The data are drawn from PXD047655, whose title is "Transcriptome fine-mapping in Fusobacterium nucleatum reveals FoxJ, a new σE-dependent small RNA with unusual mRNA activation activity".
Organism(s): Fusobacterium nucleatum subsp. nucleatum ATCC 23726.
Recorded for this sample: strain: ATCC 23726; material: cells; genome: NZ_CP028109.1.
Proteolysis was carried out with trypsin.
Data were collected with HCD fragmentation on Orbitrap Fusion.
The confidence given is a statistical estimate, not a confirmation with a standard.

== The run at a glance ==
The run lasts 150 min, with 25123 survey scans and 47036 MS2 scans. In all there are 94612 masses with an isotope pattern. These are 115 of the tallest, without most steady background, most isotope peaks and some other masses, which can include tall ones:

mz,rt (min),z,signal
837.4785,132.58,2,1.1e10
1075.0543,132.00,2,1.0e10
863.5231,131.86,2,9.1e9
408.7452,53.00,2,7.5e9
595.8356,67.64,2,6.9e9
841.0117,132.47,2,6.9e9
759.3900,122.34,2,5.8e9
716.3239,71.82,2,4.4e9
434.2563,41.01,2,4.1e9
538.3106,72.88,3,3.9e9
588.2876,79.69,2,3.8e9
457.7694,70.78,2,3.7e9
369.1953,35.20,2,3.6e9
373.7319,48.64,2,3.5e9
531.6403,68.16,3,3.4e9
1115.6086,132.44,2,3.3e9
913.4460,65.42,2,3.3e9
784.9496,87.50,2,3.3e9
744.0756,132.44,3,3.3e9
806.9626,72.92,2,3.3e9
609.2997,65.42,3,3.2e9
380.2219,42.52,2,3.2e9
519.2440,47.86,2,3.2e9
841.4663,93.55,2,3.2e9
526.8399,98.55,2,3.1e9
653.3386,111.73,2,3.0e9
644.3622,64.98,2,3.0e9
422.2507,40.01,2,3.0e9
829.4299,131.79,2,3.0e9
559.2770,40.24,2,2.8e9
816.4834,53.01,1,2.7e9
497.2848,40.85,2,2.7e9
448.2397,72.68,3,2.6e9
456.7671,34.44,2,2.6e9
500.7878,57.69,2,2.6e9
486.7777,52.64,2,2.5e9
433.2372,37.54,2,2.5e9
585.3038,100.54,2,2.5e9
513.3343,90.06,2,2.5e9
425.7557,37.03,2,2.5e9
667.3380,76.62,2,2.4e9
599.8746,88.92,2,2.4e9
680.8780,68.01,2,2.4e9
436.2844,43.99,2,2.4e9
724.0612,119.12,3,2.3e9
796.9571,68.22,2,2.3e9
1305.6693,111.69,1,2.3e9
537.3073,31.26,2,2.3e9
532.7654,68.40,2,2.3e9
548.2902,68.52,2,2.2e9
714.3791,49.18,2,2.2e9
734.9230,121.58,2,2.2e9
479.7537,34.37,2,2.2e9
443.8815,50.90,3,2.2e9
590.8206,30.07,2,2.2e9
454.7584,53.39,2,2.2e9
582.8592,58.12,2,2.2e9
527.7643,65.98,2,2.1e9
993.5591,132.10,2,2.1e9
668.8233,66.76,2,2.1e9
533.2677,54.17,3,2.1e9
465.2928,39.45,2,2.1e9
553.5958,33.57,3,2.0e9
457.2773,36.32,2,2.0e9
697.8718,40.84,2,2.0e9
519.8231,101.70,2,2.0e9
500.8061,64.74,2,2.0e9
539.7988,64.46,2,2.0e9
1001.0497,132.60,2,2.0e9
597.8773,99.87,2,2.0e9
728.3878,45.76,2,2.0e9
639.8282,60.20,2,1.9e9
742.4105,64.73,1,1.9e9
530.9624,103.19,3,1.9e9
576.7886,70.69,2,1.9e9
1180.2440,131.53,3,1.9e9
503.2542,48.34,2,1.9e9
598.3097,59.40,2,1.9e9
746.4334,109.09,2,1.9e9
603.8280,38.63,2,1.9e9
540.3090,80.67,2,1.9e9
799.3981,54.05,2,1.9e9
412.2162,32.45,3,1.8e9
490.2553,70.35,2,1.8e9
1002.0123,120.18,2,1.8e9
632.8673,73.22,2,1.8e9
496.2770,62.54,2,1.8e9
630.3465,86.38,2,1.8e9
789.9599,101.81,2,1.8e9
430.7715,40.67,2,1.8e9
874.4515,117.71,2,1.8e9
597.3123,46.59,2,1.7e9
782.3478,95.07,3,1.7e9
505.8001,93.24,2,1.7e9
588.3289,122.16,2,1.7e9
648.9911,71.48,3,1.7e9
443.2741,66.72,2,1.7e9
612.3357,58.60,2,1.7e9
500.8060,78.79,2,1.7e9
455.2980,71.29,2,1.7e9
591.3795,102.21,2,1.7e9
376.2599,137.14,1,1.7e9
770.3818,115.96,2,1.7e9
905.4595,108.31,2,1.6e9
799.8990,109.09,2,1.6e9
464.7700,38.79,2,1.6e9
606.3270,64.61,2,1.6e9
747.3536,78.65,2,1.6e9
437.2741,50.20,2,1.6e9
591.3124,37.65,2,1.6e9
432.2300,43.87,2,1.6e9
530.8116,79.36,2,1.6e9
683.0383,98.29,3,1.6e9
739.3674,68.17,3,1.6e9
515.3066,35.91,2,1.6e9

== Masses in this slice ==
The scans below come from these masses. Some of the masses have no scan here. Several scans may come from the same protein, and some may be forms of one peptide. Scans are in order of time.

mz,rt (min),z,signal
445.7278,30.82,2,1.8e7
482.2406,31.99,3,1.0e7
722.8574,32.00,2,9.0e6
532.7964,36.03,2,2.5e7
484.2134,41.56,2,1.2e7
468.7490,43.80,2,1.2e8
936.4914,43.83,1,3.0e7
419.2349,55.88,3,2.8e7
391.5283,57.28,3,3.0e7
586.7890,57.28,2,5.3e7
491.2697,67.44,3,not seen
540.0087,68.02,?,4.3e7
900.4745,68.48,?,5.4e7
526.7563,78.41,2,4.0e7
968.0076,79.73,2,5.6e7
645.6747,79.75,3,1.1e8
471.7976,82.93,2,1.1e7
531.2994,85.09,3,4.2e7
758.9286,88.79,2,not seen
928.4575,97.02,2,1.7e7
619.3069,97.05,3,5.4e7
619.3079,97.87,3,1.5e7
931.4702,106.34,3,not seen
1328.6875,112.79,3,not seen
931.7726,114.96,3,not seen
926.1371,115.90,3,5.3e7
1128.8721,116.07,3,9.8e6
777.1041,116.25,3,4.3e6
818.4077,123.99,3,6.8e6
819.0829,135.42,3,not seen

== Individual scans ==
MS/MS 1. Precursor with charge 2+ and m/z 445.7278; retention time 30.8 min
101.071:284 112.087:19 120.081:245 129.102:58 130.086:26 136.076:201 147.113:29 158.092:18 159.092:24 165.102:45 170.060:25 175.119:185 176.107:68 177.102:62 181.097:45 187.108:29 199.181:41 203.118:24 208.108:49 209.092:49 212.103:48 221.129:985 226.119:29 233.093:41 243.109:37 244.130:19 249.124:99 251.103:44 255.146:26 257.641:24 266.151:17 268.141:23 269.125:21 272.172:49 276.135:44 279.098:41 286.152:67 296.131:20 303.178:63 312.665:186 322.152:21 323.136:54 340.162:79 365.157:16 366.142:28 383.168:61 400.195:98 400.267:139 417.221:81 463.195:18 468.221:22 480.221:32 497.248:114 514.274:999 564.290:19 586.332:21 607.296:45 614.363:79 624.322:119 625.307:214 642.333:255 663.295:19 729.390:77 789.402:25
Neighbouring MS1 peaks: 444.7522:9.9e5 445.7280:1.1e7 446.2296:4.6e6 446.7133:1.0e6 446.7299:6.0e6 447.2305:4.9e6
Identified fragments: 175.12 = y1 | 303.18 = y2 | 417.22 = y3 | 514.27 = y4 | 257.64 = y4++ | 642.33 = y5 | 789.40 = y6 | 249.12 = b2 | 158.09 = y1-NH3 | 286.15 = y2-NH3 | 400.20 = y3-NH3 | 497.25 = y4-NH3 | 625.31 = y5-NH3 | 221.13 = a2 | 212.10 = internal-PN | 226.12 = internal-QP | 243.11 = internal-NQ | 276.14 = internal-FQ | 340.16 = internal-QPN | 468.22 = internal-QPNQ | 101.07 = Q immonium | 112.09 = R-NH3 immonium | 120.08 = F immonium
First choice: TFQPNQR (99%)
From: Large ribosomal subunit protein bL34 (rpmH, P68997)

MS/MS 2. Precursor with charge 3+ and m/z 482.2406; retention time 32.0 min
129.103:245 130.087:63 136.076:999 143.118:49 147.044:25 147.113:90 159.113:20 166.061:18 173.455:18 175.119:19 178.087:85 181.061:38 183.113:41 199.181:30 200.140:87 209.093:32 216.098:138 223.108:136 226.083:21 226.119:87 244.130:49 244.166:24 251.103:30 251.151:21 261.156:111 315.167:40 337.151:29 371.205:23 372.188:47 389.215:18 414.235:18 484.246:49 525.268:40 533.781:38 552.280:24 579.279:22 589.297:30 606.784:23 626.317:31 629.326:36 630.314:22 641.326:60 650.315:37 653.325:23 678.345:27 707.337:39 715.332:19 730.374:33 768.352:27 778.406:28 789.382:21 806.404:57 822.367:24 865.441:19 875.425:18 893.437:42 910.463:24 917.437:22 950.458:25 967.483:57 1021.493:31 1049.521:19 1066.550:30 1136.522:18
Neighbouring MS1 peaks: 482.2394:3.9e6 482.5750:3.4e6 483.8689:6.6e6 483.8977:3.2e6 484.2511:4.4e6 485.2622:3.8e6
Identified fragments: 147.11 = y1 | 261.16 = y2 | 389.22 = y3 | 552.28 = y4 | 653.33 = y5 | 768.35 = y6 | 910.46 = y7 | 967.48 = y8 | 484.25 = y8++ | 1066.55 = y9 | 533.78 = y9++ | 641.33 = y11++ | 251.10 = b2 | 893.44 = b8 | 129.10 = y1-H2O | 130.09 = y1-NH3 | 244.13 = y2-NH3 | 371.21 = y3-H2O | 372.19 = y3-NH3 | 950.46 = y8-NH3 | 1049.52 = y9-NH3 | 525.27 = y9-NH3++ | 589.30 = y10-NH3++ | 875.43 = b8-H2O | 223.11 = a2 | 865.44 = a8 | 200.14 = internal-GK[+14.0157] | 216.10 = internal-SQ | 315.17 = internal-SQV | 414.24 = internal-VGK[+14.0157]D | 136.08 = Y immonium
First choice: YSQVGK[+14.0157]DTYQNK (90%)
From: Outer membrane autotransporter barrel domain protein (HMPREF0397_1639, D5REK4)

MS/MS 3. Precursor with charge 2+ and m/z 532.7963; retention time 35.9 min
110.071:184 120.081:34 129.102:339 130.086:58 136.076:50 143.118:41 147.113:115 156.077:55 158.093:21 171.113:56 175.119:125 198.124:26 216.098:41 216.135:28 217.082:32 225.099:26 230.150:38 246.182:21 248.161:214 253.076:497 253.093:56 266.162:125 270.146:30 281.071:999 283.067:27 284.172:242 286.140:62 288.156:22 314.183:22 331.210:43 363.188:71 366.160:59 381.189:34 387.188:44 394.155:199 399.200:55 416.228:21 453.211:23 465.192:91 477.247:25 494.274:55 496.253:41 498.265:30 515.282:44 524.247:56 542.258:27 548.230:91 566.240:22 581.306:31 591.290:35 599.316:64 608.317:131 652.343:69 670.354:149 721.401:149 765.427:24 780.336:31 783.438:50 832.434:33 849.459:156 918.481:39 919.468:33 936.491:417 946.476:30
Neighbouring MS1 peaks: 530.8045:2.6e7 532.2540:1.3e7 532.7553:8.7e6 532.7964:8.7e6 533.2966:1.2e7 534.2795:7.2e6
Identified fragments: 175.12 = y1 | 331.21 = y3 | 494.27 = y4 | 608.32 = y5 | 721.40 = y6 | 849.46 = y7 | 936.49 = y8 | 216.14 = b2 | 158.09 = y1-NH3 | 314.18 = y3-NH3 | 477.25 = y4-NH3 | 591.29 = y5-NH3 | 832.43 = y7-NH3 | 918.48 = y8-H2O | 919.47 = y8-NH3 | 198.12 = b2-H2O | 136.08 = Y immonium
First choice: KSQLNYGVR (99%)
From: Outer membrane autotransporter barrel domain protein (HMPREF0397_1639, D5REK4)

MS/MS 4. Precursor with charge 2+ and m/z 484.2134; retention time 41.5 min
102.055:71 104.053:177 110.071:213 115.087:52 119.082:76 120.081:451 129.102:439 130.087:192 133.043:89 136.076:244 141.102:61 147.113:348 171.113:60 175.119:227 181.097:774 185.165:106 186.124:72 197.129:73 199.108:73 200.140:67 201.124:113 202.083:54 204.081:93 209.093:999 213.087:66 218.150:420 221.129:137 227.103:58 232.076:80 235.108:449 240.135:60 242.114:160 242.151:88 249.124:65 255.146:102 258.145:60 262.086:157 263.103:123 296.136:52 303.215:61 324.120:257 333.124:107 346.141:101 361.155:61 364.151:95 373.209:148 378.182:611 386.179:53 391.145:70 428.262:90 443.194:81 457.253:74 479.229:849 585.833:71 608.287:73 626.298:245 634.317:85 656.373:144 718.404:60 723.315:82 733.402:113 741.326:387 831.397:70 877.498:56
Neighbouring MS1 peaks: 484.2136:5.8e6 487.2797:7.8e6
Identified fragments: 147.11 = y1 | 218.15 = y2 | 378.18 = y3 | 479.23 = y4 | 626.30 = y5 | 741.33 = y6 | 227.10 = b2 | 129.10 = y1-H2O | 130.09 = y1-NH3 | 200.14 = y2-H2O | 201.12 = y2-NH3 | 361.16 = y3-NH3 | 608.29 = y5-H2O | 723.32 = y6-H2O | 209.09 = b2-H2O | 324.12 = b3-H2O | 102.06 = a1 | 199.11 = a2 | 204.08 = internal-C[+57.0215]A-CO | 213.09 = internal-PD | 221.13 = internal-FT-CO | 232.08 = internal-C[+57.0215]A | 235.11 = internal-DF-CO | 249.12 = internal-FT | 262.09 = internal-TC[+57.0215] | 263.10 = internal-DF | 333.12 = internal-TC[+57.0215]A | 346.14 = internal-DFT-H2O | 364.15 = internal-DFT | 120.08 = F immonium | 133.04 = C(cam) immonium
First choice: EPDFTC[+57.0215]AK (99%)
From: Putative alkyl hydroperoxide reductase F subunit (trxB, D5RDF1)

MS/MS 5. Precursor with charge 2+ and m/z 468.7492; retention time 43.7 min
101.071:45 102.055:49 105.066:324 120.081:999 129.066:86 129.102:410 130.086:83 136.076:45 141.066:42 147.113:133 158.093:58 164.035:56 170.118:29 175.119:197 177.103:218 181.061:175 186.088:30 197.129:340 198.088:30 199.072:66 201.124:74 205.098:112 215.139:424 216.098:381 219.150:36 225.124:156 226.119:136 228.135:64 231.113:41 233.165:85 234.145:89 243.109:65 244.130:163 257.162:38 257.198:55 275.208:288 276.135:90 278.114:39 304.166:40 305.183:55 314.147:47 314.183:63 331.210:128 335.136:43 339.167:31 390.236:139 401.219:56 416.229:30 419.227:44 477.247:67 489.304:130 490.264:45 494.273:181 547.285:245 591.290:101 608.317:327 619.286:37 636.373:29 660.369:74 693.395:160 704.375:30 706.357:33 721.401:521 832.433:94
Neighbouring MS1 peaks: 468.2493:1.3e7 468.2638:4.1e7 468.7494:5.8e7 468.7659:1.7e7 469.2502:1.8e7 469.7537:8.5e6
Compared with scan 3, the neutral mass is about 128.09 Da lighter. The peaks in common include scan 3's y1, y3, y4, y5 and y6.
Identified fragments: 175.12 = y1 | 331.21 = y3 | 494.27 = y4 | 608.32 = y5 | 721.40 = y6 | 216.10 = b2 | 158.09 = y1-NH3 | 257.16 = y2-NH3 | 314.18 = y3-NH3 | 477.25 = y4-NH3 | 591.29 = y5-NH3 | 704.38 = y6-NH3 | 832.43 = y7-NH3 | 198.09 = b2-H2O | 199.07 = b2-NH3 | 335.14 = internal-NYG | 101.07 = Q immonium | 136.08 = Y immonium
First choice: SQLNYGVR (99%)
From: Outer membrane autotransporter barrel domain protein (HMPREF0397_1639, D5REK4)
Likely co-fragmented peptide: ELGFVDKK, 2+, precursor 468.26. Ions: 147.11 = y1 | 275.21 = y2 | 390.24 = y3 | 489.30 = y4 | 636.37 = y5 | 693.40 = y6

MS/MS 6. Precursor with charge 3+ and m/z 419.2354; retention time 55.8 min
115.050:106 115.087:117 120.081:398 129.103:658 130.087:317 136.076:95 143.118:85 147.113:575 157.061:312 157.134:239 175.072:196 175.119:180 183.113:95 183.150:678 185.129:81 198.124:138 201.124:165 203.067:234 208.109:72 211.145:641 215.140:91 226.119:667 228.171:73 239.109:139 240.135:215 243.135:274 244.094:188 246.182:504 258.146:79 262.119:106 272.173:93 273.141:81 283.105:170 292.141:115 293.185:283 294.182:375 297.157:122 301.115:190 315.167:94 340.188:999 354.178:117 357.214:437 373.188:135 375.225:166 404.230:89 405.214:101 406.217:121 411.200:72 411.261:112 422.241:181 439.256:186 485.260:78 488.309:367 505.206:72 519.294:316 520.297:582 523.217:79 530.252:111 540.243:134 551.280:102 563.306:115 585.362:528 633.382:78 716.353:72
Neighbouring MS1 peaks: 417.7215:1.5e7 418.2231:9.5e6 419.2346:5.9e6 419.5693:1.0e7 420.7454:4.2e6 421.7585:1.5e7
Identified fragments: 147.11 = y1 | 246.18 = y2 | 375.23 = y3 | 488.31 = y4 | 585.36 = y5 | 293.19 = y5++ | 258.15 = b2 | 129.10 = y1-H2O | 130.09 = y1-NH3 | 228.17 = y2-H2O | 357.21 = y3-H2O | 240.14 = b2-H2O | 354.18 = b3-H2O | 540.24 = b5-H2O | 283.11 = internal-NEG-H2O | 301.12 = internal-NEG | 340.19 = internal-PLE | 439.26 = internal-PLEV
First choice: EKNEGLPLEVK (99%)
From: Outer membrane autotransporter barrel domain protein (HMPREF0397_1639, D5REK4)

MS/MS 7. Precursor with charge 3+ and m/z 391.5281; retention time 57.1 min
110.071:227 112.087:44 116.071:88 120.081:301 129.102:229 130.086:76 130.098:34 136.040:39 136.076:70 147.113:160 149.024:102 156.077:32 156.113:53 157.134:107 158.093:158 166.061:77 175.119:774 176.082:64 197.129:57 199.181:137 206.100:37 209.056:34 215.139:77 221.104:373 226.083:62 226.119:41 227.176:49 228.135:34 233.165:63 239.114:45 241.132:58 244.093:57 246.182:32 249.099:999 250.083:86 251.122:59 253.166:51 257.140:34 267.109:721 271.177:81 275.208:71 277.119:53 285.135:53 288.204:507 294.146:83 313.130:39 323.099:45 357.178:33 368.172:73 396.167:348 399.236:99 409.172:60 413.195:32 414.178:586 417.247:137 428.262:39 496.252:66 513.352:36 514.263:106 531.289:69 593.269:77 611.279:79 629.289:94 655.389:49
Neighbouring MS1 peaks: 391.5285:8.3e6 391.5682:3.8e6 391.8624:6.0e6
Identified fragments: 175.12 = y1 | 288.20 = y2 | 417.25 = y3 | 531.29 = y4 | 267.11 = b2 | 414.18 = b3 | 158.09 = y1-NH3 | 271.18 = y2-NH3 | 399.24 = y3-H2O | 514.26 = y4-NH3 | 257.14 = y4-H2O++ | 629.29 = y5-NH3 | 249.10 = b2-H2O | 396.17 = b3-H2O | 239.11 = a2 | 226.08 = internal-NE-H2O | 244.09 = internal-NE | 285.14 = internal-HF | 357.18 = internal-NEL | 110.07 = H immonium | 112.09 = R-NH3 immonium | 120.08 = F immonium
First choice: EHFLDNELR (99%)
From: Putative alkyl hydroperoxide reductase F subunit (trxB, D5RDF1)

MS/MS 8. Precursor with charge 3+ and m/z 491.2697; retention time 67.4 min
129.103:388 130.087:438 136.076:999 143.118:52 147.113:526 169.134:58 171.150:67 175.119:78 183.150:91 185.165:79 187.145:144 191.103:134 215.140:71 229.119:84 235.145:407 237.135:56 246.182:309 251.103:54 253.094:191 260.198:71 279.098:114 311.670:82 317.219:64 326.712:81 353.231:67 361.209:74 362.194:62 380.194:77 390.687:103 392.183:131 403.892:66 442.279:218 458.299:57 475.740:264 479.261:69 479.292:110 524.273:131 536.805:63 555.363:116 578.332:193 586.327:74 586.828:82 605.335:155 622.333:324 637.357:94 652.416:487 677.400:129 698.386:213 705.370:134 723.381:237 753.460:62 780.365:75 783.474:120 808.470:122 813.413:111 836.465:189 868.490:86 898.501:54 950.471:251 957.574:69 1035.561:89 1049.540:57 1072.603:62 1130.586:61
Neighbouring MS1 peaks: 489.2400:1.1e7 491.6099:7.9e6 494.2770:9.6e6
Identified fragments: 147.11 = y1 | 260.20 = y2 | 317.22 = y3 | 957.57 = y8 | 479.29 = y8++ | 1072.60 = y9 | 536.81 = y9++ | 605.34 = y10++ | 403.89 = y10+++ | 129.10 = y1-H2O | 130.09 = y1-NH3 | 235.15 = a2 | 136.08 = Y immonium
First choice: YVHDLREELGIK (99%)
From: Putative alkyl hydroperoxide reductase F subunit (trxB, D5RDF1)

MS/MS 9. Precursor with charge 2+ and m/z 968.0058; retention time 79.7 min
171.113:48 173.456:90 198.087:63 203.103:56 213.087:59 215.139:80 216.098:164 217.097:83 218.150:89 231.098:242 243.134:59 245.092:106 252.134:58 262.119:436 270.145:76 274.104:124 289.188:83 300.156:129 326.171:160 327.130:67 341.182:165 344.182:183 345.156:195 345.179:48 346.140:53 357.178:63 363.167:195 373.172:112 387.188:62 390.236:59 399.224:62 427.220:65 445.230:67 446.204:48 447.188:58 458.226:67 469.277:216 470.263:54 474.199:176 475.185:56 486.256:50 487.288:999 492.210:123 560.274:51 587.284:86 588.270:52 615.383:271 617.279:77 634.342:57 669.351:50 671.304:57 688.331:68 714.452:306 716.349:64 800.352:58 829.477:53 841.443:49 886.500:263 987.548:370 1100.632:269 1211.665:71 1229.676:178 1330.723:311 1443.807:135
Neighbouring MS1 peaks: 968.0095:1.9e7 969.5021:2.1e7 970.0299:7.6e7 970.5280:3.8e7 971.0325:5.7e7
Identified fragments: 218.15 = y2 | 289.19 = y3 | 390.24 = y4 | 487.29 = y5 | 615.38 = y6 | 714.45 = y7 | 829.48 = y8 | 886.50 = y9 | 987.55 = y10 | 1100.63 = y11 | 1229.68 = y12 | 1330.72 = y13 | 1443.81 = y14 | 262.12 = b2 | 363.17 = b3 | 492.21 = b4 | 469.28 = y5-H2O | 470.26 = y5-NH3 | 1211.67 = y12-H2O | 245.09 = b2-NH3 | 345.16 = b3-H2O | 346.14 = b3-NH3 | 474.20 = b4-H2O | 475.19 = b4-NH3 | 587.28 = b5-H2O | 588.27 = b5-NH3 | 688.33 = b6-H2O | 716.35 = b13-NH3++ | 198.09 = internal-NT-H2O | 203.10 = internal-TE-CO | 213.09 = internal-TE-H2O | 215.14 = internal-LT | 216.10 = internal-NT | 231.10 = internal-TE | 243.13 = internal-EL | 252.13 = internal-PTA-H2O | 270.15 = internal-PTA | 274.10 = internal-TGD | 326.17 = internal-TEL-H2O | 341.18 = internal-PTAA | 344.18 = internal-TEL | 373.17 = internal-TGDV | 387.19 = internal-LTGD | 445.23 = internal-TELT | 458.23 = internal-NTEL
First choice: FNTELTELTGDVKPTAAK (99%)
From: Putative alkyl hydroperoxide reductase F subunit (trxB, D5RDF1)

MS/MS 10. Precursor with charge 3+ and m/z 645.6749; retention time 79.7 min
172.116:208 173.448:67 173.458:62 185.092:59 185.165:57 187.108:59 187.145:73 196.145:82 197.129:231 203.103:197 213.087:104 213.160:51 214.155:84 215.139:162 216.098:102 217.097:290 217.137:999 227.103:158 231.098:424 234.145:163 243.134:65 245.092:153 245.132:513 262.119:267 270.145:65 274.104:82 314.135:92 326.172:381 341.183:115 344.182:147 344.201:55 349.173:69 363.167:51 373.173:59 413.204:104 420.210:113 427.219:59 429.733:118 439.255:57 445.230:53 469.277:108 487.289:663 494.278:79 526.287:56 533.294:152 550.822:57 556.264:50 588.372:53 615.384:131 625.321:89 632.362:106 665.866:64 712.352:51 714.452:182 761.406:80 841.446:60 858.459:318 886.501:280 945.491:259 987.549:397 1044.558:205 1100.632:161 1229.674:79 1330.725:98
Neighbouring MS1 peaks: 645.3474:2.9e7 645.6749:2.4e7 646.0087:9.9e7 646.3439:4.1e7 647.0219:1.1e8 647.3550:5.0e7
Same neutral mass as scan 9, at another charge and at about the same time. Shared peaks include scan 9's y5, y6, y7, y9, y10, y11, y12 and y13.
Identified fragments: 487.29 = y5 | 615.38 = y6 | 714.45 = y7 | 886.50 = y9 | 987.55 = y10 | 494.28 = y10++ | 1100.63 = y11 | 550.82 = y11++ | 1229.67 = y12 | 1330.73 = y13 | 665.87 = y13++ | 262.12 = b2 | 363.17 = b3 | 187.11 = y4-NH3++ | 469.28 = y5-H2O | 245.09 = b2-NH3 | 270.15 = internal-PTA | 274.10 = internal-TGD | 326.17 = internal-TEL-H2O | 341.18 = internal-PTAA | 344.18 = internal-TEL | 373.17 = internal-TGDV | 445.23 = internal-TELT
First choice: FNTELTELTGDVKPTAAK (99%)
From: Putative alkyl hydroperoxide reductase F subunit (trxB, D5RDF1)

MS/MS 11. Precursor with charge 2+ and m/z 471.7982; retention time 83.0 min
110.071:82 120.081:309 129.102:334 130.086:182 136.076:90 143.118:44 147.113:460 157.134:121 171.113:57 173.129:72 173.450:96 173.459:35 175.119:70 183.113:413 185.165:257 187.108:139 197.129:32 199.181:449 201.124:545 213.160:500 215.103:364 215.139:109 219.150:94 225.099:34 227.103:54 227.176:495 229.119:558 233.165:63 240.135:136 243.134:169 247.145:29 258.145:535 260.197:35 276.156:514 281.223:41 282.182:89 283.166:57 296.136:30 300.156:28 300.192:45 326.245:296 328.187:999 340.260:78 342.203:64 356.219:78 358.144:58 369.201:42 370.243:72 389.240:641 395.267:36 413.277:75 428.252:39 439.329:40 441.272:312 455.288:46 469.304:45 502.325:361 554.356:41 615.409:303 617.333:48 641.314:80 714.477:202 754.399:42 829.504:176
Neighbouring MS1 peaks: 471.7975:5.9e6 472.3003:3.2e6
Identified fragments: 147.11 = y1 | 276.16 = y2 | 389.24 = y3 | 502.33 = y4 | 615.41 = y5 | 714.48 = y6 | 829.50 = y7 | 229.12 = b2 | 328.19 = b3 | 441.27 = b4 | 554.36 = b5 | 129.10 = y1-H2O | 130.09 = y1-NH3 | 258.15 = y2-H2O | 201.12 = a2 | 300.19 = a3 | 413.28 = a4 | 185.17 = internal-VL-CO | 187.11 = internal-DV-CO | 199.18 = internal-LI-CO | 213.16 = internal-VL | 215.10 = internal-DV | 215.14 = internal-IE-CO | 227.18 = internal-LI | 243.13 = internal-IE | 326.25 = internal-VLI | 340.26 = internal-LII | 356.22 = internal-IIE | 439.33 = internal-VLII | 469.30 = internal-LIIE
First choice: LDVLIIEK (99%)
From: Putative alkyl hydroperoxide reductase F subunit (trxB, D5RDF1)

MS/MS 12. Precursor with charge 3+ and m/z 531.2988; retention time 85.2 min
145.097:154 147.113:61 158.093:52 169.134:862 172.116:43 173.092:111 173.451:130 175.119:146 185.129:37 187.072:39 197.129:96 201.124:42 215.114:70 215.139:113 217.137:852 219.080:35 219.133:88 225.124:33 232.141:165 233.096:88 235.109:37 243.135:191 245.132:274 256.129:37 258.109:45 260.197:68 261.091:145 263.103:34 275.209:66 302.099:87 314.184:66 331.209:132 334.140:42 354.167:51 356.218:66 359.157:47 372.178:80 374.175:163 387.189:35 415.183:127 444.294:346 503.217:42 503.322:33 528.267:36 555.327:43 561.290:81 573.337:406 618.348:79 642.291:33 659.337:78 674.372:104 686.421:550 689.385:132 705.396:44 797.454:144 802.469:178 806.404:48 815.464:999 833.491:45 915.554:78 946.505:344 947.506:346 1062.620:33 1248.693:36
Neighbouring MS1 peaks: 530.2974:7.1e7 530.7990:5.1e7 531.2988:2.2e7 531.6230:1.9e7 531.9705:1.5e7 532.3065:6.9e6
Identified fragments: -
First choice: no confident match
A peptide near this m/z would explain some peaks: IMELELVGR, 2+, precursor 530.30. Ions: 175.12 = y1 | 232.14 = y2 | 245.13 = b2 | 331.21 = y3 | 374.18 = b3 | 444.29 = y4 | 573.34 = y5 | 686.42 = y6 | 815.46 = y7 | 946.51 = y8

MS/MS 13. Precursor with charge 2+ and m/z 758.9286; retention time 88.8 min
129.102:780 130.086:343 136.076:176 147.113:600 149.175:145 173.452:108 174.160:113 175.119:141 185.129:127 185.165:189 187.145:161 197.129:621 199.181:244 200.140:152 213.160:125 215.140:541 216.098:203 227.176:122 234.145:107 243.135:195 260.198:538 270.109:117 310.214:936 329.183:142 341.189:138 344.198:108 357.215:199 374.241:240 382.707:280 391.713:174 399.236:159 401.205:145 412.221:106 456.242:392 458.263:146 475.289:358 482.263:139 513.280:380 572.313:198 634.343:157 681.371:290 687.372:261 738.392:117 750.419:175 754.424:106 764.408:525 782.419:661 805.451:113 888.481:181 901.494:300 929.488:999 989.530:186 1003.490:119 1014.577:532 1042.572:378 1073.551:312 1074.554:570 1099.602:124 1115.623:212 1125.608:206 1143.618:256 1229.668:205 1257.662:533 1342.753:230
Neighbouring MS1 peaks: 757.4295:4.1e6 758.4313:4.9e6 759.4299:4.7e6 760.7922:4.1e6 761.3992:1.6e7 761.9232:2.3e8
Identified fragments: 147.11 = y1 | 260.20 = y2 | 374.24 = y3 | 475.29 = y4 | 399.24 = b3 | 513.28 = b4 | 681.37 = b6 | 341.19 = b6++ | 782.42 = b7 | 391.71 = b7++ | 929.49 = b8 | 1042.57 = b9 | 1143.62 = b10 | 572.31 = b10++ | 1257.66 = b11 | 129.10 = y1-H2O | 130.09 = y1-NH3 | 357.22 = y3-NH3 | 458.26 = y4-NH3 | 1229.67 = y11-H2O | 1342.75 = y12-H2O | 764.41 = b7-H2O | 382.71 = b7-H2O++ | 456.24 = b8-H2O++ | 1125.61 = b10-H2O | 754.42 = a7 | 901.49 = a8 | 1014.58 = a9 | 1115.62 = a10 | 750.42 = p-NH3++ | 187.15 = internal-IT-CO | 197.13 = internal-IT-H2O | 215.14 = internal-IT | 216.10 = internal-TN | 243.14 = internal-IE | 329.18 = internal-ITN
First choice: RIENPATFITNLK (99%)
From: Fic family protein (HMPREF0397_1493, D5RE58)

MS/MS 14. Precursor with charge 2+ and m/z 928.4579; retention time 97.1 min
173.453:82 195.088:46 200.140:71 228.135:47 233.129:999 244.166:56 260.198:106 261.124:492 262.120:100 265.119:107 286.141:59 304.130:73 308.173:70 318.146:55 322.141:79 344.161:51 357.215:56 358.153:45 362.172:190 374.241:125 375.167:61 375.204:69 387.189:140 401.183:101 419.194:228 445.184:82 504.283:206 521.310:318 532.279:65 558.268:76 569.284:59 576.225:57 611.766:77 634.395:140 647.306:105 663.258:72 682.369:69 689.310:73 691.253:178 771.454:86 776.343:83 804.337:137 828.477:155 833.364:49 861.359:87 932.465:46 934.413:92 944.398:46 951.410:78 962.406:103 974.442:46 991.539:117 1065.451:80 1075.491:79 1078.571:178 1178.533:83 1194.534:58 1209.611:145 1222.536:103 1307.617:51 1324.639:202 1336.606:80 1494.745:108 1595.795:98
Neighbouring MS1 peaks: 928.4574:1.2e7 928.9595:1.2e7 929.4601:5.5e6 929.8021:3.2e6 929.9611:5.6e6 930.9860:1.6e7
Identified fragments: 260.20 = y2 | 374.24 = y3 | 521.31 = y4 | 634.40 = y5 | 771.45 = y6 | 828.48 = y7 | 991.54 = y8 | 1078.57 = y9 | 1209.61 = y10 | 1324.64 = y11 | 1494.75 = y13 | 1595.80 = y14 | 261.12 = b2 | 362.17 = b3 | 419.19 = b4 | 532.28 = b5 | 647.31 = b6 | 611.77 = b11++ | 357.22 = y3-NH3 | 504.28 = y4-NH3 | 1307.62 = y11-NH3 | 344.16 = b3-H2O | 401.18 = b4-H2O | 233.13 = a2 | 195.09 = internal-GH | 200.14 = internal-NI-CO | 228.14 = internal-NI | 262.12 = internal-FN | 265.12 = internal-YT | 286.14 = internal-GID | 304.13 = internal-YTG-H2O | 308.17 = internal-GHI | 322.14 = internal-YTG | 358.15 = internal-YGH | 375.20 = internal-IFN | 387.19 = internal-TGID | 445.18 = internal-SYGH
First choice: PYTGIDMSYGHIFNIK (99%)
From: Outer membrane autotransporter barrel domain protein (HMPREF0397_1639, D5REK4)

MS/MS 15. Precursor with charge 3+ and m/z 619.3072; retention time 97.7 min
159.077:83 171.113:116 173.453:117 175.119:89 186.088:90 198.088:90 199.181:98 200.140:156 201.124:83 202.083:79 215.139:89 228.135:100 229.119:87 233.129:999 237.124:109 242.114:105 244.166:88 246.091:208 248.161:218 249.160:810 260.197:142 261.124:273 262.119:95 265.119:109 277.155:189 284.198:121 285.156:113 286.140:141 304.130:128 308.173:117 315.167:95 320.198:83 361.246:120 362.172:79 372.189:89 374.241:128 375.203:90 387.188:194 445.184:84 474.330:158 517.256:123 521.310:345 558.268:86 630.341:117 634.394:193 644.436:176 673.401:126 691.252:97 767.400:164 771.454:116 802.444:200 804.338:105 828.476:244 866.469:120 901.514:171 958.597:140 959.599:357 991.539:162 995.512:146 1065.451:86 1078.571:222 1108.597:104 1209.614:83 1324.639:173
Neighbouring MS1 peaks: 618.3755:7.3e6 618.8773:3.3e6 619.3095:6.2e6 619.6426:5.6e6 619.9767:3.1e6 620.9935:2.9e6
The same neutral mass as scan 14, at another charge. Recurring here: that scan's y4, y5, y6, y7, y8, y9, y10 and y11.
Identified fragments: 260.20 = y2 | 374.24 = y3 | 521.31 = y4 | 634.39 = y5 | 771.45 = y6 | 828.48 = y7 | 991.54 = y8 | 1078.57 = y9 | 1209.61 = y10 | 1324.64 = y11 | 261.12 = b2 | 362.17 = b3 | 233.13 = a2 | 286.14 = internal-GID | 308.17 = internal-GHI | 375.20 = internal-IFN | 387.19 = internal-TGID | 445.18 = internal-SYGH
First choice: PYTGIDMSYGHIFNIK (99%)
From: Outer membrane autotransporter barrel domain protein (HMPREF0397_1639, D5REK4)

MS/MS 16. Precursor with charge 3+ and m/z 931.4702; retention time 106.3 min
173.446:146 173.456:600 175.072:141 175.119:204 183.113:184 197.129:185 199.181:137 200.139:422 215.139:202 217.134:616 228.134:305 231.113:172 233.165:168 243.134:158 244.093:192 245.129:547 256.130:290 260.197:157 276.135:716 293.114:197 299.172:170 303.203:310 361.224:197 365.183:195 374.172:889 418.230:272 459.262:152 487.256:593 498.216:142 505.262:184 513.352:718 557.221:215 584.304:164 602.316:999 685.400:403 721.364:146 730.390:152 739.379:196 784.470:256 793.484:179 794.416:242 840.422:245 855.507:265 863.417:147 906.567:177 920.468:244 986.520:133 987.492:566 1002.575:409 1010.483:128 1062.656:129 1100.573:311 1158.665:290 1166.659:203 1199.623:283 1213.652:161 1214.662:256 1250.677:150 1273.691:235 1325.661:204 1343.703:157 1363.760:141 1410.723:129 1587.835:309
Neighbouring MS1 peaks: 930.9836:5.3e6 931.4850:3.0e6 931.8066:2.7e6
Identified fragments: 513.35 = y4 | 685.40 = y6 | 784.47 = y7 | 855.51 = y8 | 1002.58 = y9 | 1158.67 = y11 | 1273.69 = y12 | 276.14 = b3 | 228.13 = internal-AVG | 459.26 = internal-FIPT | 557.22 = internal-PTNED
First choice: AGFIPTNEDLM[+15.9949]TNVDGVFAVGDIRPK (90%)
From: Putative alkyl hydroperoxide reductase F subunit (trxB, D5RDF1)
Likely co-fragmented peptide: SSVPFELIFTHPSDGVK, 2+, precursor 930.48. Ions: 175.07 = b2 | 303.20 = y3 | 418.23 = y4 | 505.26 = y5 | 602.32 = y6 | 739.38 = y7 | 840.42 = y8 | 987.49 = y9 | 1100.57 = y10 | 1213.65 = y11

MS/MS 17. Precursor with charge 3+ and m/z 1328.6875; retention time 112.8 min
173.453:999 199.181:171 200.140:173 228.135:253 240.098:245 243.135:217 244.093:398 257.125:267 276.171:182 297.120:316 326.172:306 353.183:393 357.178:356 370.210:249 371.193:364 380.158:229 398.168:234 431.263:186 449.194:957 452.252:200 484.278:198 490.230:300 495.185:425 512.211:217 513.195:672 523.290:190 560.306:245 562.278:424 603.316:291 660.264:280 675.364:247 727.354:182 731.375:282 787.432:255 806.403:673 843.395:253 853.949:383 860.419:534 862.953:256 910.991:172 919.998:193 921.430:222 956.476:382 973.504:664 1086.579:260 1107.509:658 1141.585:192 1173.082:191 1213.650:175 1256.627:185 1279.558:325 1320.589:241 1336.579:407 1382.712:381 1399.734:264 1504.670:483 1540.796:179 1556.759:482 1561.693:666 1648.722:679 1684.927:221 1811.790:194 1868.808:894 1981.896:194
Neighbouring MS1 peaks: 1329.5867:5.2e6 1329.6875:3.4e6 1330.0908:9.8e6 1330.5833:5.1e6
Identified fragments: 431.26 = y4 | 560.31 = y5 | 787.43 = y7 | 1556.76 = y14 | 257.13 = b2 | 370.21 = b3 | 1399.73 = b12 | 862.95 = b15++ | 1213.65 = b21++ | 240.10 = b2-NH3 | 353.18 = b3-NH3 | 452.25 = b4-NH3 | 523.29 = b5-NH3 | 1382.71 = b12-NH3 | 853.95 = b15-H2O++ | 910.99 = b16-NH3++
First choice: QQLVAVVDRFENPVEIVVFKDPNNEESVNIENAVK at M+2 (55%)
From: Putative alkyl hydroperoxide reductase F subunit (trxB, D5RDF1), if the peptide is right

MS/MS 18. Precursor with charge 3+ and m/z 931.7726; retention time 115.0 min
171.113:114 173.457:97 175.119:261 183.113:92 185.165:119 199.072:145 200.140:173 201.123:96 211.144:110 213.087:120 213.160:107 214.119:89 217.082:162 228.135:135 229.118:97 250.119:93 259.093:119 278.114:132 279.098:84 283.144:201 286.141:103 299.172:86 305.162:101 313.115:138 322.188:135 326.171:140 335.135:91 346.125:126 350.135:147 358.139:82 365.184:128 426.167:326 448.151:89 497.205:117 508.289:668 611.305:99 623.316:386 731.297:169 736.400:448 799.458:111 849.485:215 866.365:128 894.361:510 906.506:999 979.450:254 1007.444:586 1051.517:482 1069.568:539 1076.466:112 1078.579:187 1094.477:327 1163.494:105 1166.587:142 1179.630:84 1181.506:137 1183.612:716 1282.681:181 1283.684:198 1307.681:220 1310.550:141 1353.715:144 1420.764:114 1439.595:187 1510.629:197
Identified fragments: 175.12 = y1 | 322.19 = y2 | 508.29 = y4 | 623.32 = y5 | 736.40 = y6 | 849.49 = y7 | 906.51 = y8 | 1069.57 = y9 | 1183.61 = y10 | 1282.68 = y11 | 1353.72 = y12 | 217.08 = b2 | 346.13 = b3 | 731.30 = b6 | 894.36 = b7 | 1007.44 = b8 | 1094.48 = b9 | 1181.51 = b10 | 1310.55 = b11 | 1439.60 = b12 | 1510.63 = b13 | 305.16 = y2-NH3 | 1166.59 = y10-NH3 | 199.07 = b2-H2O | 1076.47 = b9-H2O | 1163.49 = b10-H2O | 866.37 = a7 | 979.45 = a8 | 171.11 = internal-AV | 183.11 = internal-LS-H2O | 201.12 = internal-LS | 214.12 = internal-VN | 229.12 = internal-ID | 250.12 = internal-NY-CO | 259.09 = internal-EE | 278.11 = internal-NY | 335.14 = internal-NYG | 1283.68 = y11 13C
First choice: DTERDNYLSSEEAVNYGLIDSVFR at M+1 (99%)
From: ATP-dependent Clp protease proteolytic subunit (clpP, Q8RHJ8)

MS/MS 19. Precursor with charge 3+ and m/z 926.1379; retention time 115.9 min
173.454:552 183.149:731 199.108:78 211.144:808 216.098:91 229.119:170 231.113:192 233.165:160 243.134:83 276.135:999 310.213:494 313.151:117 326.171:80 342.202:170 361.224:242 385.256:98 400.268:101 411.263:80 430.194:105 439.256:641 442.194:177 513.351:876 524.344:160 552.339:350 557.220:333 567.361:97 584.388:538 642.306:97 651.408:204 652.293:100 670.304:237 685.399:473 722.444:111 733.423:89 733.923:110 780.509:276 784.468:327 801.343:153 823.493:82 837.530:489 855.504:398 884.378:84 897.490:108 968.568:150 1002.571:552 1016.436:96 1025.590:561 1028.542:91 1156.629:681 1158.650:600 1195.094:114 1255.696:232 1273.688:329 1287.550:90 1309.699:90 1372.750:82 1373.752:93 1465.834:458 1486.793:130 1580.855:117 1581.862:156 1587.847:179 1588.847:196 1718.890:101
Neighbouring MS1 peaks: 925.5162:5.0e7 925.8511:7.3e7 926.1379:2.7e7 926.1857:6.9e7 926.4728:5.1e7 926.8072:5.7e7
Against scan 16, this peptide measures about 16.00 Da lighter. Recurring here: scan 16's b3, y4, y6, y7, y8, y9 and y12.
Identified fragments: 400.27 = y3 | 513.35 = y4 | 685.40 = y6 | 784.47 = y7 | 855.50 = y8 | 1002.57 = y9 | 1273.69 = y12 | 1372.75 = y13 | 1486.79 = y14 | 1587.85 = y15 | 1718.89 = y16 | 276.14 = b3 | 313.15 = internal-PTN | 430.19 = internal-TNVD | 442.19 = internal-PTNE | 557.22 = internal-PTNED | 670.30 = internal-PTNEDL | 1373.75 = y13 13C | 1588.85 = y15 13C
First choice: AGFIPTNEDLMTNVDGVFAVGDIRPK (99%)
From: Putative alkyl hydroperoxide reductase F subunit (trxB, D5RDF1)

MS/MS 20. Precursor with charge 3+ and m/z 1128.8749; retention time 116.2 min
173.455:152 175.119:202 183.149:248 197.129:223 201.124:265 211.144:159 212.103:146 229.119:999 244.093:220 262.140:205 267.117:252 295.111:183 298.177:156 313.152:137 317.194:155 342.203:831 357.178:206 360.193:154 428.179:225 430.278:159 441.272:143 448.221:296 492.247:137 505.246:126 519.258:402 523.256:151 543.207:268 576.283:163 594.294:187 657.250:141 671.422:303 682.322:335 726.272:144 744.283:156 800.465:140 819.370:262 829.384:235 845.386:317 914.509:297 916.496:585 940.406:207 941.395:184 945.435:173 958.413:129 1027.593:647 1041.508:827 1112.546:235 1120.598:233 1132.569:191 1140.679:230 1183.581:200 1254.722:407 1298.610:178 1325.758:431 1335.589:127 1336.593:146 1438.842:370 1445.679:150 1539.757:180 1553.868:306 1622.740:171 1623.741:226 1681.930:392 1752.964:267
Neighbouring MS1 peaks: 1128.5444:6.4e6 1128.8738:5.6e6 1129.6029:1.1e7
Identified fragments: -
First choice: unknown

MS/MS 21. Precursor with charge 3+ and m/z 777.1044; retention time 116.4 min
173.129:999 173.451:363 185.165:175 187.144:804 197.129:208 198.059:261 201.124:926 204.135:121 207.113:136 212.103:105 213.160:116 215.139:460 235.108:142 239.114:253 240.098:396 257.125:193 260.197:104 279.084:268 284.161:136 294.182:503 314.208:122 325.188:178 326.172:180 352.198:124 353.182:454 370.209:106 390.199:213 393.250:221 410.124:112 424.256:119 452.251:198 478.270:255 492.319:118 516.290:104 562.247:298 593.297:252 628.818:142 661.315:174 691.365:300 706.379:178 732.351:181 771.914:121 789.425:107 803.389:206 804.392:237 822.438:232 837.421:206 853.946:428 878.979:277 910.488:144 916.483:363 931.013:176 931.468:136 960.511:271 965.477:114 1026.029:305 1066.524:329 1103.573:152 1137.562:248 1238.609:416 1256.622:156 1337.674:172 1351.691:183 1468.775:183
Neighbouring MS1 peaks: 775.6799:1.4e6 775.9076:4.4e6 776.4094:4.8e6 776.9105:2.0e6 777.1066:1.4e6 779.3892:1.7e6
Identified fragments: 294.18 = y2 | 393.25 = y3 | 197.13 = y3++ | 492.32 = y4 | 931.01 = y16++ | 257.13 = b2 | 370.21 = b3 | 239.11 = b2-H2O | 240.10 = b2-NH3 | 352.20 = b3-H2O | 353.18 = b3-NH3 | 452.25 = b4-NH3 | 691.37 = b12-H2O++ | 789.43 = b14-H2O++ | 853.95 = b15-H2O++ | 910.49 = b16-H2O++ | 960.51 = b17-NH3++ | 326.17 = internal-PVE
First choice: QQLVAVVDRFENPVEIVVFK (90%)
From: Putative alkyl hydroperoxide reductase F subunit (trxB, D5RDF1)
Likely co-fragmented peptide: TVITATQMLDSMIK, 2+, precursor 776.41. Ions: 201.12 = b2 | 260.20 = y2 | 314.21 = b3 | 478.27 = y4 | 593.30 = y5 | 706.38 = y6 | 837.42 = y7 | 965.48 = y8 | 1066.52 = y9 | 1137.56 = y10 | 1238.61 = y11 | 1351.69 = y12

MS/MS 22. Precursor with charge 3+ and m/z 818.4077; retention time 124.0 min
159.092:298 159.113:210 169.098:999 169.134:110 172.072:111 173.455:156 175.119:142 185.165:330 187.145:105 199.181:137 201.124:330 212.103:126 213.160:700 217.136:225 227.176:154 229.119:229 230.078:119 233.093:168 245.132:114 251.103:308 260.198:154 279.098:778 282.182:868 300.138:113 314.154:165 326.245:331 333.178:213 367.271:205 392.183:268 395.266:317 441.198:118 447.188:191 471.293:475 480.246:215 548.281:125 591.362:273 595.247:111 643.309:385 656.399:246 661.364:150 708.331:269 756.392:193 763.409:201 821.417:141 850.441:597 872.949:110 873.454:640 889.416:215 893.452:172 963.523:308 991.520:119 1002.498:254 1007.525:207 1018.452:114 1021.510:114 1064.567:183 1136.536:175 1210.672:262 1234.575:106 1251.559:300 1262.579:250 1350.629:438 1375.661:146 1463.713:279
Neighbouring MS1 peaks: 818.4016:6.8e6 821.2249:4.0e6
Identified fragments: 333.18 = y3 | 480.25 = y4 | 643.31 = y5 | 756.39 = y6 | 893.45 = y7 | 1021.51 = y8 | 1136.54 = y9 | 1251.56 = y10 | 1350.63 = y11 | 1463.71 = y12 | 872.95 = y15++ | 279.10 = b2 | 392.18 = b3 | 251.10 = a2 | 282.18 = internal-PAI | 326.25 = internal-IIV | 395.27 = internal-PAII | 447.19 = internal-DIMS
First choice: YDIMSVPAIIVDDQHIYFGEK (99%)
From: Putative alkyl hydroperoxide reductase F subunit (trxB, D5RDF1)

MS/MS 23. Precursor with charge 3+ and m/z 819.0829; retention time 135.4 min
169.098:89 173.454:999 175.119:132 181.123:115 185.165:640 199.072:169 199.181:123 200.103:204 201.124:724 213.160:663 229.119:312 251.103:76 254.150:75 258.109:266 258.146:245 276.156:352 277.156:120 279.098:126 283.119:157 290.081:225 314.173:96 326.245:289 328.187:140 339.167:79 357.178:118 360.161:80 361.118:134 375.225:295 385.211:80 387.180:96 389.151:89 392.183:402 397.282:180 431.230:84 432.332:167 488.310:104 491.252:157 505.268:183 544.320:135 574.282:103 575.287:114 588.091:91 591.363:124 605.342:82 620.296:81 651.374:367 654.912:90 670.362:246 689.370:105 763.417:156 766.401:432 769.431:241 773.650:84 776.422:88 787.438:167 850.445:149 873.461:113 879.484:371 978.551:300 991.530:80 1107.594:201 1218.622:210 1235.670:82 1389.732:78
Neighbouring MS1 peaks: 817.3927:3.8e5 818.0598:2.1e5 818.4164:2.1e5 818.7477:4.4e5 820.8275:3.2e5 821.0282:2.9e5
Identified fragments: -
First choice: unknown

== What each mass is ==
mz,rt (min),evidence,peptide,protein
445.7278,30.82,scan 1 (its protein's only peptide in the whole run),TFQPNQR,rpmH (rests on one peptide)
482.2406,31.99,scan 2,YSQVGK[+14.0157]DTYQNK,Outer membrane autotransporter barrel domain protein (D5REK4)
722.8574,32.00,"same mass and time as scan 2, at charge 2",YSQVGK[+14.0157]DTYQNK,Outer membrane autotransporter barrel domain protein (D5REK4)
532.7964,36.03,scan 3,KSQLNYGVR,Outer membrane autotransporter barrel domain protein (D5REK4)
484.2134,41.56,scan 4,EPDFTC[+57.0215]AK,trxB
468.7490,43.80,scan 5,SQLNYGVR,Outer membrane autotransporter barrel domain protein (D5REK4)
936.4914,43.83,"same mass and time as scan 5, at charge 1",SQLNYGVR,Outer membrane autotransporter barrel domain protein (D5REK4)
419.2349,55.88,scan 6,EKNEGLPLEVK,Outer membrane autotransporter barrel domain protein (D5REK4)
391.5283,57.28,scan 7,EHFLDNELR,trxB
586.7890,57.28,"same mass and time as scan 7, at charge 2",EHFLDNELR,trxB
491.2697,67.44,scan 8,YVHDLREELGIK,trxB
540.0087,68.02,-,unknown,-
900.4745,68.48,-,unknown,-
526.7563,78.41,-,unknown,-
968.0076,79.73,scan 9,FNTELTELTGDVKPTAAK,trxB
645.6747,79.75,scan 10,FNTELTELTGDVKPTAAK,trxB
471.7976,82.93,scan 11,LDVLIIEK,trxB
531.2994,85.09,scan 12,unknown,-
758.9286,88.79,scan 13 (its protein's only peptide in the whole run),RIENPATFITNLK,Fic family protein (D5RE58) (rests on one peptide)
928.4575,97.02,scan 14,PYTGIDMSYGHIFNIK,Outer membrane autotransporter barrel domain protein (D5REK4)
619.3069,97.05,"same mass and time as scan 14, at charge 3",PYTGIDMSYGHIFNIK,Outer membrane autotransporter barrel domain protein (D5REK4)
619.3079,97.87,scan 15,PYTGIDMSYGHIFNIK,Outer membrane autotransporter barrel domain protein (D5REK4)
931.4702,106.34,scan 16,AGFIPTNEDLM[+15.9949]TNVDGVFAVGDIRPK,trxB
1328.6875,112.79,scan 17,QQLVAVVDRFENPVEIVVFKDPNNEESVNIENAVK at M+2 (uncertain),"trxB, if the peptide is right"
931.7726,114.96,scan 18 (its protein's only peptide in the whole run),DTERDNYLSSEEAVNYGLIDSVFR at M+1,clpP (rests on one peptide)
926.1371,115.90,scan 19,AGFIPTNEDLMTNVDGVFAVGDIRPK,trxB
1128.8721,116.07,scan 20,unknown,-
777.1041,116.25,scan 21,QQLVAVVDRFENPVEIVVFK,trxB
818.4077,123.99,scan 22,YDIMSVPAIIVDDQHIYFGEK,trxB
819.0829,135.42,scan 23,unknown,-

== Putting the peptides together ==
- Scans 2, 3, 5, 6, 14 and 15: 5 peptides of Outer membrane autotransporter barrel domain protein (HMPREF0397_1639, D5REK4). These scans cover residues 3285-3296, 3324-3350 and 3448-3456 of its 3461 residues.
- Scans 4, 7, 8, 9, 10, 11, 16, 19, 21 and 22: 8 peptides of Putative alkyl hydroperoxide reductase F subunit (trxB, D5RDF1). These scans cover residues 28-35, 175-182, 198-215, 259-284, 306-317, 334-362 and 514-534 of its 545 residues. Scan 17 may belong here too.